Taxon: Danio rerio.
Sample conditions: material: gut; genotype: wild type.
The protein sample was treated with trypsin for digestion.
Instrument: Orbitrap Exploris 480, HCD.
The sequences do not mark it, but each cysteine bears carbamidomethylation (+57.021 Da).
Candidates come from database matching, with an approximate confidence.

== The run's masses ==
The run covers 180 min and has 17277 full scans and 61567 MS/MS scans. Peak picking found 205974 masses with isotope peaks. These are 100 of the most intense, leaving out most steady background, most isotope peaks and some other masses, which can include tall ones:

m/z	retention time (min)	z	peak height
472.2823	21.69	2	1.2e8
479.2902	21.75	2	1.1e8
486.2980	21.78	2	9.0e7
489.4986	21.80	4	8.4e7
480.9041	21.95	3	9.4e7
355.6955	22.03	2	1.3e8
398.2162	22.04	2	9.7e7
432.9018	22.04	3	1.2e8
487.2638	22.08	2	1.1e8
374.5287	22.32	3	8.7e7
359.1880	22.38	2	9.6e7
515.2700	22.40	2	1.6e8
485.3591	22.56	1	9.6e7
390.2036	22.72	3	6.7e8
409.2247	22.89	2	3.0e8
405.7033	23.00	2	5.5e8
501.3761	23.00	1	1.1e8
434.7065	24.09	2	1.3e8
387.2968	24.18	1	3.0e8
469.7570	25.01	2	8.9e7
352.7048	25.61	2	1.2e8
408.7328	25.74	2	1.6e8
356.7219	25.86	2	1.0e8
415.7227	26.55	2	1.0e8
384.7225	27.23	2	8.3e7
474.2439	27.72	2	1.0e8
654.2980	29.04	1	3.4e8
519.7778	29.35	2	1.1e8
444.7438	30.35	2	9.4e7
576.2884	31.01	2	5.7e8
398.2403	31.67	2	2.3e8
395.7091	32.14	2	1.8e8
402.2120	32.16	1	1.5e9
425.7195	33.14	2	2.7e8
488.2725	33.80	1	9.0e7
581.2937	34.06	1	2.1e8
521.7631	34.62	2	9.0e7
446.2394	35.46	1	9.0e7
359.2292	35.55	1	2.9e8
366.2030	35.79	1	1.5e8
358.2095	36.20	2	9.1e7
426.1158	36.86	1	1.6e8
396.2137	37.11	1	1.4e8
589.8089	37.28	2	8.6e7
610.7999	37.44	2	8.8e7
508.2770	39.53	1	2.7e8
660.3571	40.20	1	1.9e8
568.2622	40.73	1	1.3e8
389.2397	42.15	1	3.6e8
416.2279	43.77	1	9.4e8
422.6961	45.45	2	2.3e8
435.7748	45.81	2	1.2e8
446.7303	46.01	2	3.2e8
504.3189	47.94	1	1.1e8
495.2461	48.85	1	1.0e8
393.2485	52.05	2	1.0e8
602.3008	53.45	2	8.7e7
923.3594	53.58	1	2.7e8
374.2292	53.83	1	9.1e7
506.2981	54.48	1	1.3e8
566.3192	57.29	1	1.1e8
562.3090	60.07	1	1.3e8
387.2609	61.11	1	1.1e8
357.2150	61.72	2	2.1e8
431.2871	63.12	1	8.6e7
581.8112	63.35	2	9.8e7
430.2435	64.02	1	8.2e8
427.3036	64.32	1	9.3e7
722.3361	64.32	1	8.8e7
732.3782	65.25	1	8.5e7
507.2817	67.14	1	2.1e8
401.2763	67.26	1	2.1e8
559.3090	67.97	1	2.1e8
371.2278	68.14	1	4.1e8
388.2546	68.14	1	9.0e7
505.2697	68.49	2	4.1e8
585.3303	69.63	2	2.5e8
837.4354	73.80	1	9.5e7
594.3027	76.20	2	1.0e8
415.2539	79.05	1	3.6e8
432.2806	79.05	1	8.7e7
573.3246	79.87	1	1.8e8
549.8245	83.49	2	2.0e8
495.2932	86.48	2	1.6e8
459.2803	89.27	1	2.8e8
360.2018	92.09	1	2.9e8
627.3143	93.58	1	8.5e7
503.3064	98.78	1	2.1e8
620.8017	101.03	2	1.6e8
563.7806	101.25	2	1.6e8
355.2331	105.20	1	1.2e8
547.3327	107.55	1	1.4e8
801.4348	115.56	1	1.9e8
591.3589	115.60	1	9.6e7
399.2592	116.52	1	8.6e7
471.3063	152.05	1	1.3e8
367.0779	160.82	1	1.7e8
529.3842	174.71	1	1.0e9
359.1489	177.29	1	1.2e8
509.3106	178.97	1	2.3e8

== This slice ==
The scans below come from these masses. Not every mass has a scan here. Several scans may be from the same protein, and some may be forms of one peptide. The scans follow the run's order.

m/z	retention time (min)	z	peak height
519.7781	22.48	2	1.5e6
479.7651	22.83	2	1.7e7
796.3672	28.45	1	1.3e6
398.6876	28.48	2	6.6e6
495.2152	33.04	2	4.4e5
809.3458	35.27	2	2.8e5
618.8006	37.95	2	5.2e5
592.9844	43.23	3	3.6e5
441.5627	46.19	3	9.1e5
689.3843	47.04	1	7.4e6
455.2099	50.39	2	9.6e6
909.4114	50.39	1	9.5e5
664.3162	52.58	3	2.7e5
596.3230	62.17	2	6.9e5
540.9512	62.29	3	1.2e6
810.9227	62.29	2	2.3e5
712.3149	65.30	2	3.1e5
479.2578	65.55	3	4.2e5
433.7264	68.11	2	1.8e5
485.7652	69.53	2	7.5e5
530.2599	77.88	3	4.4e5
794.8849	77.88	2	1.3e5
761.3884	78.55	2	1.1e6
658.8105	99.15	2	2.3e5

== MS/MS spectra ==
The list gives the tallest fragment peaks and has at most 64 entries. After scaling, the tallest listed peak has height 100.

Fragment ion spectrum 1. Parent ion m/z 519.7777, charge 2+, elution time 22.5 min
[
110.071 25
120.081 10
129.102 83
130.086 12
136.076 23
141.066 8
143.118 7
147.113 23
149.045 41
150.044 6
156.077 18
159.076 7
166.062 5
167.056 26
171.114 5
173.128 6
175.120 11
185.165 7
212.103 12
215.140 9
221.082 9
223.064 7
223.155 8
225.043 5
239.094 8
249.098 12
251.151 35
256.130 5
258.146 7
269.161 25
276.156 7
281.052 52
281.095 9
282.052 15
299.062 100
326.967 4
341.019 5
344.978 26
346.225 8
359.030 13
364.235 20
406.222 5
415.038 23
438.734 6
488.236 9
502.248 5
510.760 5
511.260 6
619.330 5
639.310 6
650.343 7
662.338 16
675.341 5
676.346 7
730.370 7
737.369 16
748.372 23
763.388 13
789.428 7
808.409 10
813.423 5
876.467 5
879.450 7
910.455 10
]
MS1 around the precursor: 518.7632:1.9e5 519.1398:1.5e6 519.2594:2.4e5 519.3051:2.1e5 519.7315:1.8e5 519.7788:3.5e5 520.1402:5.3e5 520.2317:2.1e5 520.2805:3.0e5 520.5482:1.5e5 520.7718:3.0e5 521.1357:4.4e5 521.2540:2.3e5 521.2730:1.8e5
Fragment ions: 120.081 (Imm-F); 129.102 (y1-H2O); 130.086 (y1-NH3); 147.113 (y1); 511.260 (parent-NH3^2); 662.338 (y6); 763.388 (y7); 910.455 (y8)
Suggested sequence: KFTPTETSK
Estimated probability: 80%
Other possibilities: none in contention
Protein: Complement component C9 (c9, B8A565), if the peptide is right

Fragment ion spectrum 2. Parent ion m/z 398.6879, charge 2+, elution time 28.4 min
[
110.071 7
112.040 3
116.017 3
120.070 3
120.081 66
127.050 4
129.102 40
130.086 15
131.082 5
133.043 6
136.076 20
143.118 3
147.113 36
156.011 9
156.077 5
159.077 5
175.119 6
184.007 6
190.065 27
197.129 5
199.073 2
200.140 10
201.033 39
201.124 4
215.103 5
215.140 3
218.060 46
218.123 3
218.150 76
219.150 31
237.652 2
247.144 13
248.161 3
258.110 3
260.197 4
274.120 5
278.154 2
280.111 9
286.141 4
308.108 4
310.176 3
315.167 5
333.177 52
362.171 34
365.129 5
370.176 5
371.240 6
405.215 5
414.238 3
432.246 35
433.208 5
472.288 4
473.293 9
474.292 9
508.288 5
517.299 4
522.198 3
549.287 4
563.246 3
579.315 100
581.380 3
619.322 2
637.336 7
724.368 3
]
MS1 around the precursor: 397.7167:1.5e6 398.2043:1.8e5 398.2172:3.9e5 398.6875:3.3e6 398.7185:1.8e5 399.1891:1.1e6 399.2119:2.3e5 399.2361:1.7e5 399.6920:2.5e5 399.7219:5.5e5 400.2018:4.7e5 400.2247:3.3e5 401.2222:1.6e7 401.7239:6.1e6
Fragment ions: 120.081 (Imm-F); 129.102 (y1-H2O); 130.086 (y1-NH3); 133.043 (Imm-C(cam)); 147.113 (y1); 190.065 (a2); 200.140 (y2-H2O); 201.124 (y2-NH3); 215.103 (VD internal); 218.060 (b2); 218.150 (y2); 219.150 (FV-CO internal); 247.144 (FV internal); 280.111 (CF-CO internal); 286.141 (VDA internal); 308.108 (CF internal); 315.167 (y3-H2O); 333.177 (y3); 362.171 (FVD internal); 365.129 (b3); 370.176 (y6^2); 414.238 (y4-H2O); 432.246 (y4); 433.208 (FVDA internal); 579.315 (y5)
Suggested sequence: GCFVDAK
Estimated probability: 99%
Other possibilities: none in contention
Protein: Zona pellucida sperm-binding protein 3 (zgc:173556, A7MCA0)

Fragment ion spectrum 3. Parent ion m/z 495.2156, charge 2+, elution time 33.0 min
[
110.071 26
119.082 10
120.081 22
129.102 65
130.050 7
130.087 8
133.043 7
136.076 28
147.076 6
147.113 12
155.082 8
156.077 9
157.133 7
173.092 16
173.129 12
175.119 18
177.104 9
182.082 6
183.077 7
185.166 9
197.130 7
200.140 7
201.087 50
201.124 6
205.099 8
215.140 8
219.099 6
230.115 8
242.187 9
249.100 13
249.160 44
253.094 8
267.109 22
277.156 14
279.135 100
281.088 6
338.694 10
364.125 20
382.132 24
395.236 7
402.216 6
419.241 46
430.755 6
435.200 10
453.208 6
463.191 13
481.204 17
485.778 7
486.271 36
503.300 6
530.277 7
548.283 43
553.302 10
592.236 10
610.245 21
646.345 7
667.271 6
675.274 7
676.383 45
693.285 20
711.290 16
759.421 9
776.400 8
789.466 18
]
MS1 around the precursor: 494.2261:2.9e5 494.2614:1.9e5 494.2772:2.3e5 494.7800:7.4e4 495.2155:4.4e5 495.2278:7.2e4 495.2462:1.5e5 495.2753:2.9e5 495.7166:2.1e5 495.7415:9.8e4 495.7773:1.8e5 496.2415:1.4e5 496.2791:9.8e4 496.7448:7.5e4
Fragment ions: 110.071 (Imm-H); 136.076 (Imm-Y); 182.082 (y1); 249.100 (b2-H2O); 267.109 (b2); 279.135 (y2); 364.125 (b3-H2O); 382.132 (b3); 453.208 (a4); 463.191 (b4-H2O); 481.204 (b4); 592.236 (b5-H2O); 610.245 (b5); 693.285 (b6-H2O); 711.290 (b6)
Suggested sequence: EHDVETPY
Estimated probability: 99%
Other possibilities: none in contention
Protein: Protein NDRG1a isoform X1 (ndrg1a, A0AC58HZ95)

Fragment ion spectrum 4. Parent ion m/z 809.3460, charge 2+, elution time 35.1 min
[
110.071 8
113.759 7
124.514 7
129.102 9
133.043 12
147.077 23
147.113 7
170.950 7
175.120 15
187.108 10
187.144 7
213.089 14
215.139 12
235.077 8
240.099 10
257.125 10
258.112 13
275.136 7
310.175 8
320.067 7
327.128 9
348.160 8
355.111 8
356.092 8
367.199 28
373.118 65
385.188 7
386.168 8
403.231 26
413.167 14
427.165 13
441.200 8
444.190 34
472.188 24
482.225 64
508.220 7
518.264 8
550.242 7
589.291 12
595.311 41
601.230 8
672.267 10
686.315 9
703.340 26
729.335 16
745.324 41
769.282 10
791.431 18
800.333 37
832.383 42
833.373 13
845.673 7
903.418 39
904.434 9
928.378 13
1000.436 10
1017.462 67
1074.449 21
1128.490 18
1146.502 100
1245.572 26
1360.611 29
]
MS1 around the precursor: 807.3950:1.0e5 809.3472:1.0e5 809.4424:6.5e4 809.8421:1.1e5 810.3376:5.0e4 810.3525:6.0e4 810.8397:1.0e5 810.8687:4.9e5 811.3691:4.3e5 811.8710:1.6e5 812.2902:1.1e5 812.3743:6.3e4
Fragment ions: 133.043 (a1); 175.120 (y1); 213.089 (PD internal); 355.111 (b3-H2O); 373.118 (b3); 386.168 (AENA internal); 403.231 (y3); 441.200 (PDVE internal); 444.190 (a4); 472.188 (b4); 518.264 (y4); 589.291 (y5); 601.230 (b5); 686.315 (y6-NH3); 703.340 (y6); 729.335 (y13^2); 769.282 (b7-NH3); 800.333 (parent-H2O^2); 832.383 (y7); 903.418 (y8); 1000.436 (y9-NH3); 1017.462 (y9); 1128.490 (y10-H2O); 1146.502 (y10); 1245.572 (y11); 1360.611 (y12)
Suggested sequence: CPDVENAENADVER
Estimated probability: 99%
Other possibilities: none in contention
Protein: Phospholipid phosphatase 2 (plpp2a, A0ACD6B5N7)

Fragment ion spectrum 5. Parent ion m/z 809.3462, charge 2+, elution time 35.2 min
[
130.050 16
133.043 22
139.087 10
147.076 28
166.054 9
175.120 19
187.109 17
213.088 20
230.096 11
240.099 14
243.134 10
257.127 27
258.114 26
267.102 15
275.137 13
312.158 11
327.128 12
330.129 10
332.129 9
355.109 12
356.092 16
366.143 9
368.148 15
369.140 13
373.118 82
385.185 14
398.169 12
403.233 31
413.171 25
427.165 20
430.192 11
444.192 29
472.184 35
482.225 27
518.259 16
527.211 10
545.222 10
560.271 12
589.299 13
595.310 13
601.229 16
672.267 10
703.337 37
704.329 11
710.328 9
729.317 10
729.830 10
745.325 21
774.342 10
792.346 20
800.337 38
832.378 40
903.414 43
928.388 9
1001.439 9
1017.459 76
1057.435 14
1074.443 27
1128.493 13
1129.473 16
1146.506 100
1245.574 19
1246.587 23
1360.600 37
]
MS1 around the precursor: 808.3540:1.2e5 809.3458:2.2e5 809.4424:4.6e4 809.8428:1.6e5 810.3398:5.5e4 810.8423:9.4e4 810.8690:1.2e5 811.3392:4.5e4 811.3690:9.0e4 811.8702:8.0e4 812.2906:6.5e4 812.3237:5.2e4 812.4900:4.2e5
Same precursor as scan 4 and at about the same time. Recurring here: scan 4's y6, y7, y8, y9, y10, y11, y12 and y13^2.
Fragment ions: 133.043 (a1); 175.120 (y1); 213.088 (PD internal); 230.096 (a2); 312.158 (PDV internal); 355.109 (b3-H2O); 373.118 (b3); 403.233 (y3); 444.192 (a4); 472.184 (b4); 518.259 (y4); 589.299 (y5); 601.229 (b5); 703.337 (y6); 729.317 (y13^2); 800.337 (parent-H2O^2); 832.378 (y7); 903.414 (y8); 1017.459 (y9); 1128.493 (y10-H2O); 1129.473 (y10-NH3); 1146.506 (y10); 1245.574 (y11); 1246.587 (y11 13C); 1360.600 (y12)
Suggested sequence: CPDVENAENADVER
Estimated probability: 99%
Other possibilities: none in contention
Protein: Phospholipid phosphatase 2 (plpp2a, A0ACD6B5N7)

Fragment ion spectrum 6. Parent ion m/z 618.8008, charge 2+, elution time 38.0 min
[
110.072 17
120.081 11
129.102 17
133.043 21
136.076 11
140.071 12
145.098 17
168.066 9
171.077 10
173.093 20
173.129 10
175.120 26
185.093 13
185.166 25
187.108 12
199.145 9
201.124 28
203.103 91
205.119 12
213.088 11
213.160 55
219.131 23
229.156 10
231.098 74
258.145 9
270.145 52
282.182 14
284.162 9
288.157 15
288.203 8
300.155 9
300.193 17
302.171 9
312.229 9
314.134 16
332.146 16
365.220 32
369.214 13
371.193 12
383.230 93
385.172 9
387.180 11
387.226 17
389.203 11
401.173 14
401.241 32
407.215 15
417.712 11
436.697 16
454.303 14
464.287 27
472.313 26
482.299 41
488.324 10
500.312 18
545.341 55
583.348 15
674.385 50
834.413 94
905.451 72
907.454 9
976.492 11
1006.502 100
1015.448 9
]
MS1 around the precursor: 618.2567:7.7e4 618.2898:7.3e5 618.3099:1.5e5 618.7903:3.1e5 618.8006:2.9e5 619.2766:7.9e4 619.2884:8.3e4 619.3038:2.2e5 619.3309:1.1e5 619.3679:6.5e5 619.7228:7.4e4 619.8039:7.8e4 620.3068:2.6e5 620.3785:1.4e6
Fragment ions: 133.043 (Imm-C(cam)); 145.098 (TA-CO internal); 173.093 (TA internal); 173.129 (SI-CO internal); 175.120 (y1); 201.124 (SI internal); 203.103 (a2); 213.088 (b2-H2O); 231.098 (b2); 258.145 (GSI internal); 288.203 (y2); 314.134 (b3-H2O); 332.146 (b3); 385.172 (b4-H2O); 417.712 (y7^2); 488.324 (y4); 545.341 (y5); 674.385 (y6); 834.413 (y7); 905.451 (y8); 1006.502 (y9)
Suggested sequence: TETACEGSILR
Estimated probability: 99%
Other possibilities: none in contention
Protein: Uncharacterized protein isoform X1 (si:ch211-154a22.8, A0AC58IEX4)

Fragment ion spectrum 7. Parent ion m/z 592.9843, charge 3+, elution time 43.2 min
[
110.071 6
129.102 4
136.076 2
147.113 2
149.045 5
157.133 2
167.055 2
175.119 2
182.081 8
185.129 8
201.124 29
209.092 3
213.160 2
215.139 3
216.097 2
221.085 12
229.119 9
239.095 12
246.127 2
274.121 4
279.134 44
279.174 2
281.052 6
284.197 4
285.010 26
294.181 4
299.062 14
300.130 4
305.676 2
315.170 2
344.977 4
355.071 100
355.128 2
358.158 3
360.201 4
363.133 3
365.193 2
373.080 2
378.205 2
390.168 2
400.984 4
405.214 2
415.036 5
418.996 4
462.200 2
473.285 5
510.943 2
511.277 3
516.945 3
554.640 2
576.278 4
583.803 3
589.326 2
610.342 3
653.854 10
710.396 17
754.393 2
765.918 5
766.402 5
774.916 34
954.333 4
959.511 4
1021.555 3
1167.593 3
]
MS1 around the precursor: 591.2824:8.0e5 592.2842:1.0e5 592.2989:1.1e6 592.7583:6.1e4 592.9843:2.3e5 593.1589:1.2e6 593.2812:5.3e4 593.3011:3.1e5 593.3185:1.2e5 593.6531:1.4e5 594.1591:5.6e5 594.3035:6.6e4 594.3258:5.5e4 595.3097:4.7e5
Fragment ions: 110.071 (Imm-H); 175.119 (y1); 201.124 (a2); 216.097 (AGS internal); 229.119 (b2); 305.676 (y5^2); 358.158 (b3); 360.201 (y3); 365.193 (HIN internal); 473.285 (y4); 511.277 (y10^2); 516.945 (y14^3); 554.640 (y15^3); 589.326 (y11^2); 610.342 (y5); 653.854 (y12^2); 710.396 (y13^2); 754.393 (y7); 765.918 (y14-H2O^2); 766.402 (b14^2); 774.916 (y14^2); 1021.555 (y10); 1167.593 (b11)
Suggested sequence: DLEIERPVAGSHINAR
Estimated probability: 99%
Other possibilities: none in contention
Protein: Protein NDRG1a isoform X1 (ndrg1a, A0AC58HZ95)

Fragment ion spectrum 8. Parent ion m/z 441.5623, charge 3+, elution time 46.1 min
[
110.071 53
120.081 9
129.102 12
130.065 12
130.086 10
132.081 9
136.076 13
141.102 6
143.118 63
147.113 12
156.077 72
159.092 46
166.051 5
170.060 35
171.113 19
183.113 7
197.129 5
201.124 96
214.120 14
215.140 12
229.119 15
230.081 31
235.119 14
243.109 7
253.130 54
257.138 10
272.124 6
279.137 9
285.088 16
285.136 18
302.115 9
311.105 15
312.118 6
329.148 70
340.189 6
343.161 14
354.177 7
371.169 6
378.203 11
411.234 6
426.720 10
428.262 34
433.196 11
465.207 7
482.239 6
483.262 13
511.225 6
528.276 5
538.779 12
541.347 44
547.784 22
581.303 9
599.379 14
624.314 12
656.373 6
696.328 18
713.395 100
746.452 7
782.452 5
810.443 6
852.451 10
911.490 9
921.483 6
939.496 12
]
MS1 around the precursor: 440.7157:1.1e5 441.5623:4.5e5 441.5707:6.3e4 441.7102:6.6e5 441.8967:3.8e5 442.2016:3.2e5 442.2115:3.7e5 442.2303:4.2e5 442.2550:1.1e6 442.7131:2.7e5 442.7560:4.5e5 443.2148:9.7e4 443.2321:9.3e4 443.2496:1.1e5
Relative to scan 7, the neutral mass is about 454.27 Da lighter. Shared peaks include scan 7's b2. Shifted by that mass, divided by the ion's charge: that scan's y5 to 156.077 (y1 here), y12^2 to 426.720 (y8^2 here), y13^2 to 483.262 (y9^2 here), y14^2 to 547.784 (y10^2 here).
Fragment ions: 110.071 (Imm-H); 156.077 (y1); 201.124 (a2); 229.119 (b2); 243.109 (y2); 371.169 (y4); 426.720 (y8^2); 483.262 (y9^2); 528.276 (EIER internal); 538.779 (y10-H2O^2); 547.784 (y10^2)
Suggested sequence: DLEIERPVAGSH
Estimated probability: 99%
Other possibilities: none in contention
Protein: Protein NDRG1a isoform X1 (ndrg1a, A0AC58HZ95)

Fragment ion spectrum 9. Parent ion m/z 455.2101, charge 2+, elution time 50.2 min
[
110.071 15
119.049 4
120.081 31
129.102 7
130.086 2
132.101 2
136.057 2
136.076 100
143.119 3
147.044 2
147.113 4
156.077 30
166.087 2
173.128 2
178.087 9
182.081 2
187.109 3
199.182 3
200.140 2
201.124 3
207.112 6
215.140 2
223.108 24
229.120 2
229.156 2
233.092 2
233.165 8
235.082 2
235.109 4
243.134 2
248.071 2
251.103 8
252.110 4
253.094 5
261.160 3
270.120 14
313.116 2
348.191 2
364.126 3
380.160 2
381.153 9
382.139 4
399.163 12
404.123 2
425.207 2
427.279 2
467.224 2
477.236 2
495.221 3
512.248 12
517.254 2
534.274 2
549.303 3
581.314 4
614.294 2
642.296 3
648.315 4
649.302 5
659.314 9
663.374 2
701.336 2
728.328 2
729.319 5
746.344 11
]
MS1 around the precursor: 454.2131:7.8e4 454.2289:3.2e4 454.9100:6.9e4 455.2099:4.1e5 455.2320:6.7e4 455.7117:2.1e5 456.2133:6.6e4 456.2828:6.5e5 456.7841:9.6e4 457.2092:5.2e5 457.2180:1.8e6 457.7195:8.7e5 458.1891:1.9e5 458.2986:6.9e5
Fragment ions: 110.071 (Imm-H); 120.081 (Imm-F); 136.076 (Imm-Y); 156.077 (y1); 207.112 (SF-CO internal); 215.140 (IE-CO internal); 223.108 (a2); 233.092 (b2-H2O); 233.165 (FI-CO internal); 235.109 (SF internal); 243.134 (IE internal); 251.103 (b2); 252.110 (y2-H2O); 253.094 (y2-NH3); 261.160 (FI internal); 270.120 (y2); 348.191 (SFI internal); 380.160 (b3-H2O); 381.153 (y3-H2O); 382.139 (y3-NH3); 399.163 (y3); 477.236 (SFIE internal); 495.221 (y4-NH3); 512.248 (y4); 659.314 (y5); 729.319 (y6-NH3); 746.344 (y6)
Suggested sequence: YSFIENH
Estimated probability: 99%
Other possibilities: none in contention
Protein: Zona pellucida sperm-binding protein 3 (zgc:173556, A7MCA0)

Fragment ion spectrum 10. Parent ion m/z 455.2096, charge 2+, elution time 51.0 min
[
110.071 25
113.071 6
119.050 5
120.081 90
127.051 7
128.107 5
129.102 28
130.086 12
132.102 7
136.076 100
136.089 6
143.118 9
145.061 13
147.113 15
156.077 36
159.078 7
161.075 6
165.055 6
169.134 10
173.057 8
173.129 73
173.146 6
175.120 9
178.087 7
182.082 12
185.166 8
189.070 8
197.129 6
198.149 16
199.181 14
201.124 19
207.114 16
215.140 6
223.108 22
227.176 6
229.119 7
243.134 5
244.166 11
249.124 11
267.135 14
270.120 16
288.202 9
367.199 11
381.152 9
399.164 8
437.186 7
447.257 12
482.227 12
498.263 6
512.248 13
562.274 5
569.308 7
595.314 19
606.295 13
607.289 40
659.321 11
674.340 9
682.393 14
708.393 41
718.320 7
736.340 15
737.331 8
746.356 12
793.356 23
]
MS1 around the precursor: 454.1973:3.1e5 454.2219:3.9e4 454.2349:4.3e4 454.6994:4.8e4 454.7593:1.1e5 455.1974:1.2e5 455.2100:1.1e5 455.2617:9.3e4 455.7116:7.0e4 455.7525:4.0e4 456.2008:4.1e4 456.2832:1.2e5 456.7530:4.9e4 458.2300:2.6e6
Same precursor as scan 9. Recurring here: scan 9's y1, y2, y3, y4, y5 and y6.
Fragment ions: 110.071 (Imm-H); 120.081 (Imm-F); 136.076 (Imm-Y); 156.077 (y1); 223.108 (a2); 270.120 (y2); 381.152 (y3-H2O); 399.164 (y3); 512.248 (y4); 659.321 (y5); 736.340 (b6-H2O); 746.356 (y6)
Suggested sequence: YSFIENH
Estimated probability: 95%
Other possibilities: none in contention
Protein: Zona pellucida sperm-binding protein 3 (zgc:173556, A7MCA0)

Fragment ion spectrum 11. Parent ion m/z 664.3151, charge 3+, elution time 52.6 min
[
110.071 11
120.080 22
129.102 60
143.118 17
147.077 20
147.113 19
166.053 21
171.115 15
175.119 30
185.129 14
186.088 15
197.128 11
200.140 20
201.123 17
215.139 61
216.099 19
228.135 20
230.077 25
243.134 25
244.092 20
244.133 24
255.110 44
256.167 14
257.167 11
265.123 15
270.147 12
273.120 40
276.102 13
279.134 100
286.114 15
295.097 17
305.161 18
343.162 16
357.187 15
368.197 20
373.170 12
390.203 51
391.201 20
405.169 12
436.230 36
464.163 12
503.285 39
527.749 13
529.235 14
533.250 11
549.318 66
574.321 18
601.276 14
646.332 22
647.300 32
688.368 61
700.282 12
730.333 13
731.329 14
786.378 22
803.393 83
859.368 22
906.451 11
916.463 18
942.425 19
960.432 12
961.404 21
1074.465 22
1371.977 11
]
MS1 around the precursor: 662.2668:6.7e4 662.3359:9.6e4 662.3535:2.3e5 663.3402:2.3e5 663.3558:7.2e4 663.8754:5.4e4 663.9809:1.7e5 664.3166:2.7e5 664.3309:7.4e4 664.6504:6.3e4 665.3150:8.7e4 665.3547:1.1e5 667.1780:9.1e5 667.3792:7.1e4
Fragment ions: no assignments
Suggested sequence: no confident match

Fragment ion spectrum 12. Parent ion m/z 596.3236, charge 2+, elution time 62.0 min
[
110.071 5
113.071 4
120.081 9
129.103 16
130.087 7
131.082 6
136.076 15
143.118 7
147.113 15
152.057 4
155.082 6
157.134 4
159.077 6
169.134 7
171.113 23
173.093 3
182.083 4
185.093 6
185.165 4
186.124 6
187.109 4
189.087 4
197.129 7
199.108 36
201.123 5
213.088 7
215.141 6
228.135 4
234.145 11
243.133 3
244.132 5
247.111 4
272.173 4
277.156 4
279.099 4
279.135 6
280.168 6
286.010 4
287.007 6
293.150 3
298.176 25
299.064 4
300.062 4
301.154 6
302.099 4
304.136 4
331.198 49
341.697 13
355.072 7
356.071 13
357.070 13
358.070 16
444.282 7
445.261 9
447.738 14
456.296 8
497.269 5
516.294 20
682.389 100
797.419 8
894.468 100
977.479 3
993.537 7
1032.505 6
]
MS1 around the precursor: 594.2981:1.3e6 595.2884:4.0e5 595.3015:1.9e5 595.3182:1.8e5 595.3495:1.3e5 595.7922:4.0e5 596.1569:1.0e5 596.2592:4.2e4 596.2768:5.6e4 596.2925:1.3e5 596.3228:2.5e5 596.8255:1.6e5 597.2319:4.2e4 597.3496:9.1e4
Fragment ions: 169.134 (PV-CO internal); 171.113 (a2); 185.093 (PD-CO internal); 197.129 (PV internal); 199.108 (b2); 213.088 (PD internal); 272.173 (y2); 280.168 (b3-H2O); 298.176 (b3); 341.697 (y6^2); 447.738 (y8^2); 456.296 (y4); 497.269 (y9^2); 682.389 (y6); 797.419 (y7); 894.468 (y8); 993.537 (y9)
Suggested sequence: TPVPDPEALPR
Estimated probability: 99%
Other possibilities: none in contention
Protein: Zona pellucida sperm-binding protein 3 (zgc:173556, A7MCA0)

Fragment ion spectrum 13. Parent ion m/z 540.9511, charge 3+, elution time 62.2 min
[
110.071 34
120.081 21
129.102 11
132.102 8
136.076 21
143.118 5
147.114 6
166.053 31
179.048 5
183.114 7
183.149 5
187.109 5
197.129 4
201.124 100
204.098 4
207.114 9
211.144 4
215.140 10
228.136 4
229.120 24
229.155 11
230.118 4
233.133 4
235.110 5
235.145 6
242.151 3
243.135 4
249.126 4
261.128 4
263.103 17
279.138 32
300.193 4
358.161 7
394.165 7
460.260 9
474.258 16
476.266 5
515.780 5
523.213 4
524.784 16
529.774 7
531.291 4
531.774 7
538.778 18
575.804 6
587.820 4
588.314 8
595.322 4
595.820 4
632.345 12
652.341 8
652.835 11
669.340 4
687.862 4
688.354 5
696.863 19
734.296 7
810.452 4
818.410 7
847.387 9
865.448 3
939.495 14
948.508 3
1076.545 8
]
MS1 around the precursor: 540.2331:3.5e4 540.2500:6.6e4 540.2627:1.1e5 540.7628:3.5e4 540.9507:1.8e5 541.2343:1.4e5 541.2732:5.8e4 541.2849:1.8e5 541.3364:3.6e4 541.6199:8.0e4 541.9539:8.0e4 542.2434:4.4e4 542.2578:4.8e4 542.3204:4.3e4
Against scan 7, the neutral mass is about 156.10 Da lighter. Recurring here: that scan's b2 and b3. Moved by the same mass, divided by the ion's charge: that scan's y3 to 204.098 (y2 here), y10 to 865.448 (y9 here), y12^2 to 575.804 (y11^2 here), y13^2 to 632.345 (y12^2 here), y14^2 to 696.863 (y13^2 here).
Fragment ions: 110.071 (Imm-H); 201.124 (a2); 204.098 (y2); 228.136 (VAG internal); 229.120 (b2); 358.161 (b3); 575.804 (y11^2); 632.345 (y12^2); 652.835 (b12^2); 669.340 (y7); 687.862 (y13-H2O^2); 688.354 (y13-NH3^2); 696.863 (y13^2); 865.448 (y9)
Suggested sequence: DLEIERPVAGSHINA
Estimated probability: 99%
Other possibilities: none in contention
Protein: Protein NDRG1a isoform X1 (ndrg1a, A0AC58HZ95)

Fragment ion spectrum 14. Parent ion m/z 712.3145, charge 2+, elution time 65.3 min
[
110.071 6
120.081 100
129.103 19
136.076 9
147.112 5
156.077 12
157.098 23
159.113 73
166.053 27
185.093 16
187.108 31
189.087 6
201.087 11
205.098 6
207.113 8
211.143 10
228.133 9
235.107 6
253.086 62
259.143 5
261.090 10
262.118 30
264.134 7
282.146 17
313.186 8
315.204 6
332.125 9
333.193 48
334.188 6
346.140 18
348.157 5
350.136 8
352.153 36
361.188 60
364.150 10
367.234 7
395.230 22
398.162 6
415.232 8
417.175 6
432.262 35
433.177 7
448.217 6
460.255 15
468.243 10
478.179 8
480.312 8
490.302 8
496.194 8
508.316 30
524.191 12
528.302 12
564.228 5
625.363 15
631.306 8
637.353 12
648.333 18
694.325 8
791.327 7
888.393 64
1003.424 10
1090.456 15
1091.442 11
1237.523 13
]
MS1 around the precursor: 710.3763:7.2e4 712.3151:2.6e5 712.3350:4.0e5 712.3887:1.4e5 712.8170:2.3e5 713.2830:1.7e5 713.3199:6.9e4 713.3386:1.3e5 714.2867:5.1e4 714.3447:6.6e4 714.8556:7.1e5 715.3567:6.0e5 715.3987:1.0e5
Fragment ions: 120.081 (Imm-F); 129.103 (y1-H2O); 136.076 (Imm-Y); 147.112 (y1); 159.113 (a2); 187.108 (b2); 332.125 (FSD-H2O internal); 350.136 (FSD internal); 468.243 (y4); 478.179 (PCYG internal); 631.306 (y5); 791.327 (y6); 888.393 (y7); 1003.424 (y8); 1090.456 (y9); 1237.523 (y10)
Suggested sequence: SVFSDPCYGTYK
Estimated probability: 99%
Other possibilities: none in contention
Protein: Uncharacterized protein isoform X1 (si:ch211-154a22.8, A0AC58IEX4)

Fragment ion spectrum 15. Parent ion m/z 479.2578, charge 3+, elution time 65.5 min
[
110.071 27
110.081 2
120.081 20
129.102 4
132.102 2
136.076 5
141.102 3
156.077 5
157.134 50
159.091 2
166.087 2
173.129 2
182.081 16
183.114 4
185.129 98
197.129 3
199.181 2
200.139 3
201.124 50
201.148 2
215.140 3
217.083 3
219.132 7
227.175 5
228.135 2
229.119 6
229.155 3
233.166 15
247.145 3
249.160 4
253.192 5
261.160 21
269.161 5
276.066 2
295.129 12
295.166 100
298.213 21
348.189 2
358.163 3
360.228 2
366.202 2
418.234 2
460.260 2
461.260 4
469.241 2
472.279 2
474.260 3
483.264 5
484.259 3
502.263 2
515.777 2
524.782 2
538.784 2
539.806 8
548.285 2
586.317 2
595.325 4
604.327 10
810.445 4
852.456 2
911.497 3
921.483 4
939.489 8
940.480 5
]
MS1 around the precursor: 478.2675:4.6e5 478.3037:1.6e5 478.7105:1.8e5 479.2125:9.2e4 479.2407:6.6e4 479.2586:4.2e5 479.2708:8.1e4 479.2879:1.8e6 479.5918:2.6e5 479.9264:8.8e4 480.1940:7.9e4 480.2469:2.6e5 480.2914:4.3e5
Relative to scan 8, this peptide measures about 113.09 Da heavier. The peaks in common include that scan's b2. Moved by the same mass, divided by the ion's charge: scan 8's y1 to 269.161 (y2 here), y4 to 484.259 (y5 here), y8^2 to 483.264 (y9^2 here), y9^2 to 539.806 (y10^2 here), y10^2 to 604.327 (y11^2 here).
Fragment ions: 110.071 (Imm-H); 132.102 (y1); 201.124 (a2); 228.135 (VAG internal); 229.119 (b2); 269.161 (y2); 358.163 (b3); 474.260 (y9-H2O^2); 483.264 (y9^2); 484.259 (y5); 539.806 (y10^2); 595.325 (y11-H2O^2); 604.327 (y11^2)
Suggested sequence: DLEIERPVAGSHI
Estimated probability: 75%
Other possibilities: none in contention
Protein: Protein NDRG1a isoform X1 (ndrg1a, A0AC58HZ95), if the peptide is right

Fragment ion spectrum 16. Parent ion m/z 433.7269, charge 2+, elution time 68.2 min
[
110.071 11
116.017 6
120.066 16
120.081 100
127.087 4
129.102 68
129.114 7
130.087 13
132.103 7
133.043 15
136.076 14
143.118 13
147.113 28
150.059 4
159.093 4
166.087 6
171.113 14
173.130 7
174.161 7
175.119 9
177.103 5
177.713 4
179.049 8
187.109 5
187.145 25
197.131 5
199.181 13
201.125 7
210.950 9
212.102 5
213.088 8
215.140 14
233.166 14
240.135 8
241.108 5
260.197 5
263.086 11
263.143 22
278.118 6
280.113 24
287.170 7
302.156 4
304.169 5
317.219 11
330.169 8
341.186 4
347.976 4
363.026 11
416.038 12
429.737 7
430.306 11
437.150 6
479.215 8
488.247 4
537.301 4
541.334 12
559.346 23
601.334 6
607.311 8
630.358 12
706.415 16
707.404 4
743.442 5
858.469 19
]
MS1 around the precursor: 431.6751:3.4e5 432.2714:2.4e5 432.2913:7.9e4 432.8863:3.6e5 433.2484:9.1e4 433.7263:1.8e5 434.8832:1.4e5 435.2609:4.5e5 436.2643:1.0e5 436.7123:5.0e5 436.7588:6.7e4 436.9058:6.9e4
Fragment ions: 120.081 (Imm-F); 129.102 (y1-H2O); 130.087 (y1-NH3); 133.043 (a1); 147.113 (y1); 260.197 (y2); 280.113 (a2); 317.219 (y3); 430.306 (y4); 437.150 (b3); 541.334 (y5-H2O); 559.346 (y5); 706.415 (y6)
Suggested sequence: CFELGLK
Estimated probability: 99%
Other possibilities: none in contention
Protein: Complement component C9 (c9, B8A565)

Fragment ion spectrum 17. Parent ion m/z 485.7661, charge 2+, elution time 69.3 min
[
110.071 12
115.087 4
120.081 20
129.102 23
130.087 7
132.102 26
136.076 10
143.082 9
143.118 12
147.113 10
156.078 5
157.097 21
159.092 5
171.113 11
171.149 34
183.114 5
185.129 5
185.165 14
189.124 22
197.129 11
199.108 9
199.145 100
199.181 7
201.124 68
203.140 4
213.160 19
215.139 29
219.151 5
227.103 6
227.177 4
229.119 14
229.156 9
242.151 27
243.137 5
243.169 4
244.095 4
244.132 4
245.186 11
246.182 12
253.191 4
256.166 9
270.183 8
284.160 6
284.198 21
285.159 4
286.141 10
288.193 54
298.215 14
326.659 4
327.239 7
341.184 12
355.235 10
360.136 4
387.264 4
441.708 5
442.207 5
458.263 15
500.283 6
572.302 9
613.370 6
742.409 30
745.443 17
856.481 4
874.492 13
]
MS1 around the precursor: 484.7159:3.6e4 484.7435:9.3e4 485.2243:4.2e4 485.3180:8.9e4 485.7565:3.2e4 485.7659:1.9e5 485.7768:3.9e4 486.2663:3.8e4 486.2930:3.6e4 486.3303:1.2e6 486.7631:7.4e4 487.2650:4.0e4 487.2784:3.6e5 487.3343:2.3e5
Fragment ions: 197.129 (y2-H2O); 201.124 (a2); 215.139 (y2); 229.119 (b2); 500.283 (y4); 613.370 (y5); 742.409 (y6)
Suggested sequence: DLEIERPV
Estimated probability: 70%
Other possibilities: none in contention
Protein: Protein NDRG1a isoform X1 (ndrg1a, A0AC58HZ95), if the peptide is right

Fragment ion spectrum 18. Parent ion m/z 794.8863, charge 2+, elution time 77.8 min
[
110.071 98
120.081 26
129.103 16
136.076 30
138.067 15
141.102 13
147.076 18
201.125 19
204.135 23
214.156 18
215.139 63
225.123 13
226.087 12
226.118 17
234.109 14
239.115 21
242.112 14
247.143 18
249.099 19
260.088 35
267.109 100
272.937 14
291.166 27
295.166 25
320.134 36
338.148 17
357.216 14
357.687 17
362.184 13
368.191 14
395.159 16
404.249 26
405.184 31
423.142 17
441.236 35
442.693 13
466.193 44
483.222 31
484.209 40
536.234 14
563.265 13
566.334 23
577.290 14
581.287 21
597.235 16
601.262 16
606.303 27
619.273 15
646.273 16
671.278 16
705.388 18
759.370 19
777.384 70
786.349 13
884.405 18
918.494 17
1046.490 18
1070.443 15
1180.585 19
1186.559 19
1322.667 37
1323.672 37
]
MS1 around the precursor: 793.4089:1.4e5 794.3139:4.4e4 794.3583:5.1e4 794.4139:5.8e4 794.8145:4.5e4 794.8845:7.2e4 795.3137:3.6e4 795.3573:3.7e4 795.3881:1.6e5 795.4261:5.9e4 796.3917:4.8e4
Fragment ions: 110.071 (Imm-H); 120.081 (Imm-F); 129.103 (y1-H2O); 204.135 (y2); 239.115 (a2); 249.099 (b2-H2O); 267.109 (b2); 291.166 (y3); 320.134 (b3-H2O); 338.148 (b3); 404.249 (y4); 442.693 (b8^2); 483.222 (b9-H2O^2); 606.303 (y6); 671.278 (b6); 705.388 (y7); 884.405 (b8); 918.494 (y9); 1180.585 (y11); 1322.667 (y13); 1323.672 (y13 13C)
Suggested sequence: HEAAFDNVVSDLSGK
Estimated probability: 99%
Other possibilities: none in contention
Protein: Receptor expression-enhancing protein (zgc:101744, B0S784)

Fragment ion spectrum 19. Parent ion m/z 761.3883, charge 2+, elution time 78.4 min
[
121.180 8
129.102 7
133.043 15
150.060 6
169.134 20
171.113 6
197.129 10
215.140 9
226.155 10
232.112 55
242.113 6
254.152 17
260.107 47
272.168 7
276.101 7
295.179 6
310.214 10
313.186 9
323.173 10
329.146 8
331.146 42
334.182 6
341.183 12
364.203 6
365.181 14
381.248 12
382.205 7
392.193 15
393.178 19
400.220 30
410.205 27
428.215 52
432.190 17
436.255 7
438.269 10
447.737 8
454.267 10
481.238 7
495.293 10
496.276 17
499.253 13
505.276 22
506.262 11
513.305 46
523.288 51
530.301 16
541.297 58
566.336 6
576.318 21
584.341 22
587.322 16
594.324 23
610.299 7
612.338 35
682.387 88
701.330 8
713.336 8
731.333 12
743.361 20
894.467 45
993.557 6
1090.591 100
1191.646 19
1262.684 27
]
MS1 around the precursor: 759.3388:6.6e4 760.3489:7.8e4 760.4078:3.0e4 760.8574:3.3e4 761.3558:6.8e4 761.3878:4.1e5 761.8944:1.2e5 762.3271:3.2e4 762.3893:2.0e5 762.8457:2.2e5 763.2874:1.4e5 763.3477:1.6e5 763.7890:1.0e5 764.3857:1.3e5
Relative to scan 12, this peptide measures about 330.13 Da heavier. The peaks in common include scan 12's y2, y6, y8 and y8^2.
Fragment ions: 133.043 (a1); 232.112 (a2); 260.107 (b2); 272.168 (y2); 331.146 (b3); 432.190 (b4); 447.737 (y8^2); 506.262 (PVPDP internal); 587.322 (y11-H2O^2); 610.299 (b6-H2O); 682.387 (y6); 894.467 (y8); 1090.591 (y10); 1191.646 (y11); 1262.684 (y12)
Suggested sequence: CVATPVPDPEALPR
Estimated probability: 55%
Other possibilities: none in contention
Protein: Zona pellucida sperm-binding protein 3 (zgc:173556, A7MCA0), if the peptide is right

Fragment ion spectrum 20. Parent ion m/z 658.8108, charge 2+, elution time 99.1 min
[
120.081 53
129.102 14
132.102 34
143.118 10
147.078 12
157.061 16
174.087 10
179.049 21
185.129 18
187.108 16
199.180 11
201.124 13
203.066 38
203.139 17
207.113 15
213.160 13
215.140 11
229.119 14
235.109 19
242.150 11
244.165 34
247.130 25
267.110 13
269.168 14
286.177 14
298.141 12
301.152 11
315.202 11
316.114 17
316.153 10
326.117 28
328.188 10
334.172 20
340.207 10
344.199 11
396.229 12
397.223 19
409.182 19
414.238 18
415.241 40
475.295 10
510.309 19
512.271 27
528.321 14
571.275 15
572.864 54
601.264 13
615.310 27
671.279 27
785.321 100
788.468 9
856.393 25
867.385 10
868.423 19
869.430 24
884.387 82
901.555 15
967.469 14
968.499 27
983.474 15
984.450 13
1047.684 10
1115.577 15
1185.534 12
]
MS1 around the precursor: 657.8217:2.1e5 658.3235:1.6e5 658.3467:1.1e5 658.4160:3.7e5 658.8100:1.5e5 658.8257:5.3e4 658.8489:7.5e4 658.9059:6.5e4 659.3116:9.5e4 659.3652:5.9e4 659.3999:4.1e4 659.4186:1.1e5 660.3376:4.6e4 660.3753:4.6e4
Against scan 18, this peptide measures about 272.15 Da lighter. Shared peaks include scan 18's b2, b6 and b8. Shifted by that mass: scan 18's y4 to 132.102 (y1 here).
Fragment ions: 120.081 (Imm-F); 132.102 (y1); 229.119 (y2-H2O); 247.130 (y2); 267.110 (b2); 286.177 (VVS internal); 316.153 (y3-H2O); 409.182 (b4); 671.279 (b6); 785.321 (b7); 856.393 (a8); 884.387 (b8); 983.474 (b9); 1185.534 (b11)
Suggested sequence: HEAAFDNVVSDL
Estimated probability: 99%
Other possibilities: none in contention
Protein: Receptor expression-enhancing protein (zgc:101744, B0S784)

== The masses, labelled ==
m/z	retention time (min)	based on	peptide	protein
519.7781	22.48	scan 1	KFTPTETSK (uncertain)	Complement component C9 (B8A565), if the peptide is right
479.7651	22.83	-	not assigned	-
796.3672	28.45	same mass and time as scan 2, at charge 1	GCFVDAK	Zona pellucida sperm-binding protein 3 (A7MCA0)
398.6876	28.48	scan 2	GCFVDAK	Zona pellucida sperm-binding protein 3 (A7MCA0)
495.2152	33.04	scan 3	EHDVETPY	ndrg1a
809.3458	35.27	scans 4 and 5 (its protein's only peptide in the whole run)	CPDVENAENADVER	plpp2a (rests on one peptide)
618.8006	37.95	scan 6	TETACEGSILR	si:ch211-154a22.8
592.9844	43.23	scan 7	DLEIERPVAGSHINAR	ndrg1a
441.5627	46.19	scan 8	DLEIERPVAGSH	ndrg1a
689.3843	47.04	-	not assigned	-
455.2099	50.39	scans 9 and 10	YSFIENH	Zona pellucida sperm-binding protein 3 (A7MCA0)
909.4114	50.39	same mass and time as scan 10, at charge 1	YSFIENH	Zona pellucida sperm-binding protein 3 (A7MCA0)
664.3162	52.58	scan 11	not assigned	-
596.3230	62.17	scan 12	TPVPDPEALPR	Zona pellucida sperm-binding protein 3 (A7MCA0)
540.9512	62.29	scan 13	DLEIERPVAGSHINA	ndrg1a
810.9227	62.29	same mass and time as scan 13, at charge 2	DLEIERPVAGSHINA	ndrg1a
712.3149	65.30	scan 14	SVFSDPCYGTYK	si:ch211-154a22.8
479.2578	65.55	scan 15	DLEIERPVAGSHI (uncertain)	ndrg1a, if the peptide is right
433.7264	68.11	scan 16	CFELGLK	Complement component C9 (B8A565)
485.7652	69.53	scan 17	DLEIERPV (uncertain)	ndrg1a, if the peptide is right
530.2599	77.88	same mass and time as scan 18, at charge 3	HEAAFDNVVSDLSGK	Receptor expression-enhancing protein (B0S784)
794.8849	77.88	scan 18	HEAAFDNVVSDLSGK	Receptor expression-enhancing protein (B0S784)
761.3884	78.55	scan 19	CVATPVPDPEALPR (uncertain)	Zona pellucida sperm-binding protein 3 (A7MCA0), if the peptide is right
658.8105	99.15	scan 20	HEAAFDNVVSDL	Receptor expression-enhancing protein (B0S784)

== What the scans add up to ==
- Scans 2, 9, 10 and 12: 3 peptides of Zona pellucida sperm-binding protein 3 (zgc:173556, A7MCA0). These scans cover residues 289-313 of its 431 residues. Scan 19 may belong here too.
- Scans 3, 7, 8 and 13: 4 peptides of Protein NDRG1a isoform X1 (ndrg1a, A0AC58HZ95). These scans cover residues 31-38 and 233-248 of its 392 residues. Scans 15 and 17 may belong here too.
- Scans 6 and 14: 2 peptides of Uncharacterized protein isoform X1 (si:ch211-154a22.8, A0AC58IEX4). These scans cover residues 64-74 and 137-148 of its 161 residues.
- Scans 18 and 20: 2 peptides of Receptor expression-enhancing protein (zgc:101744, B0S784). These scans cover residues 148-162 of its 184 residues.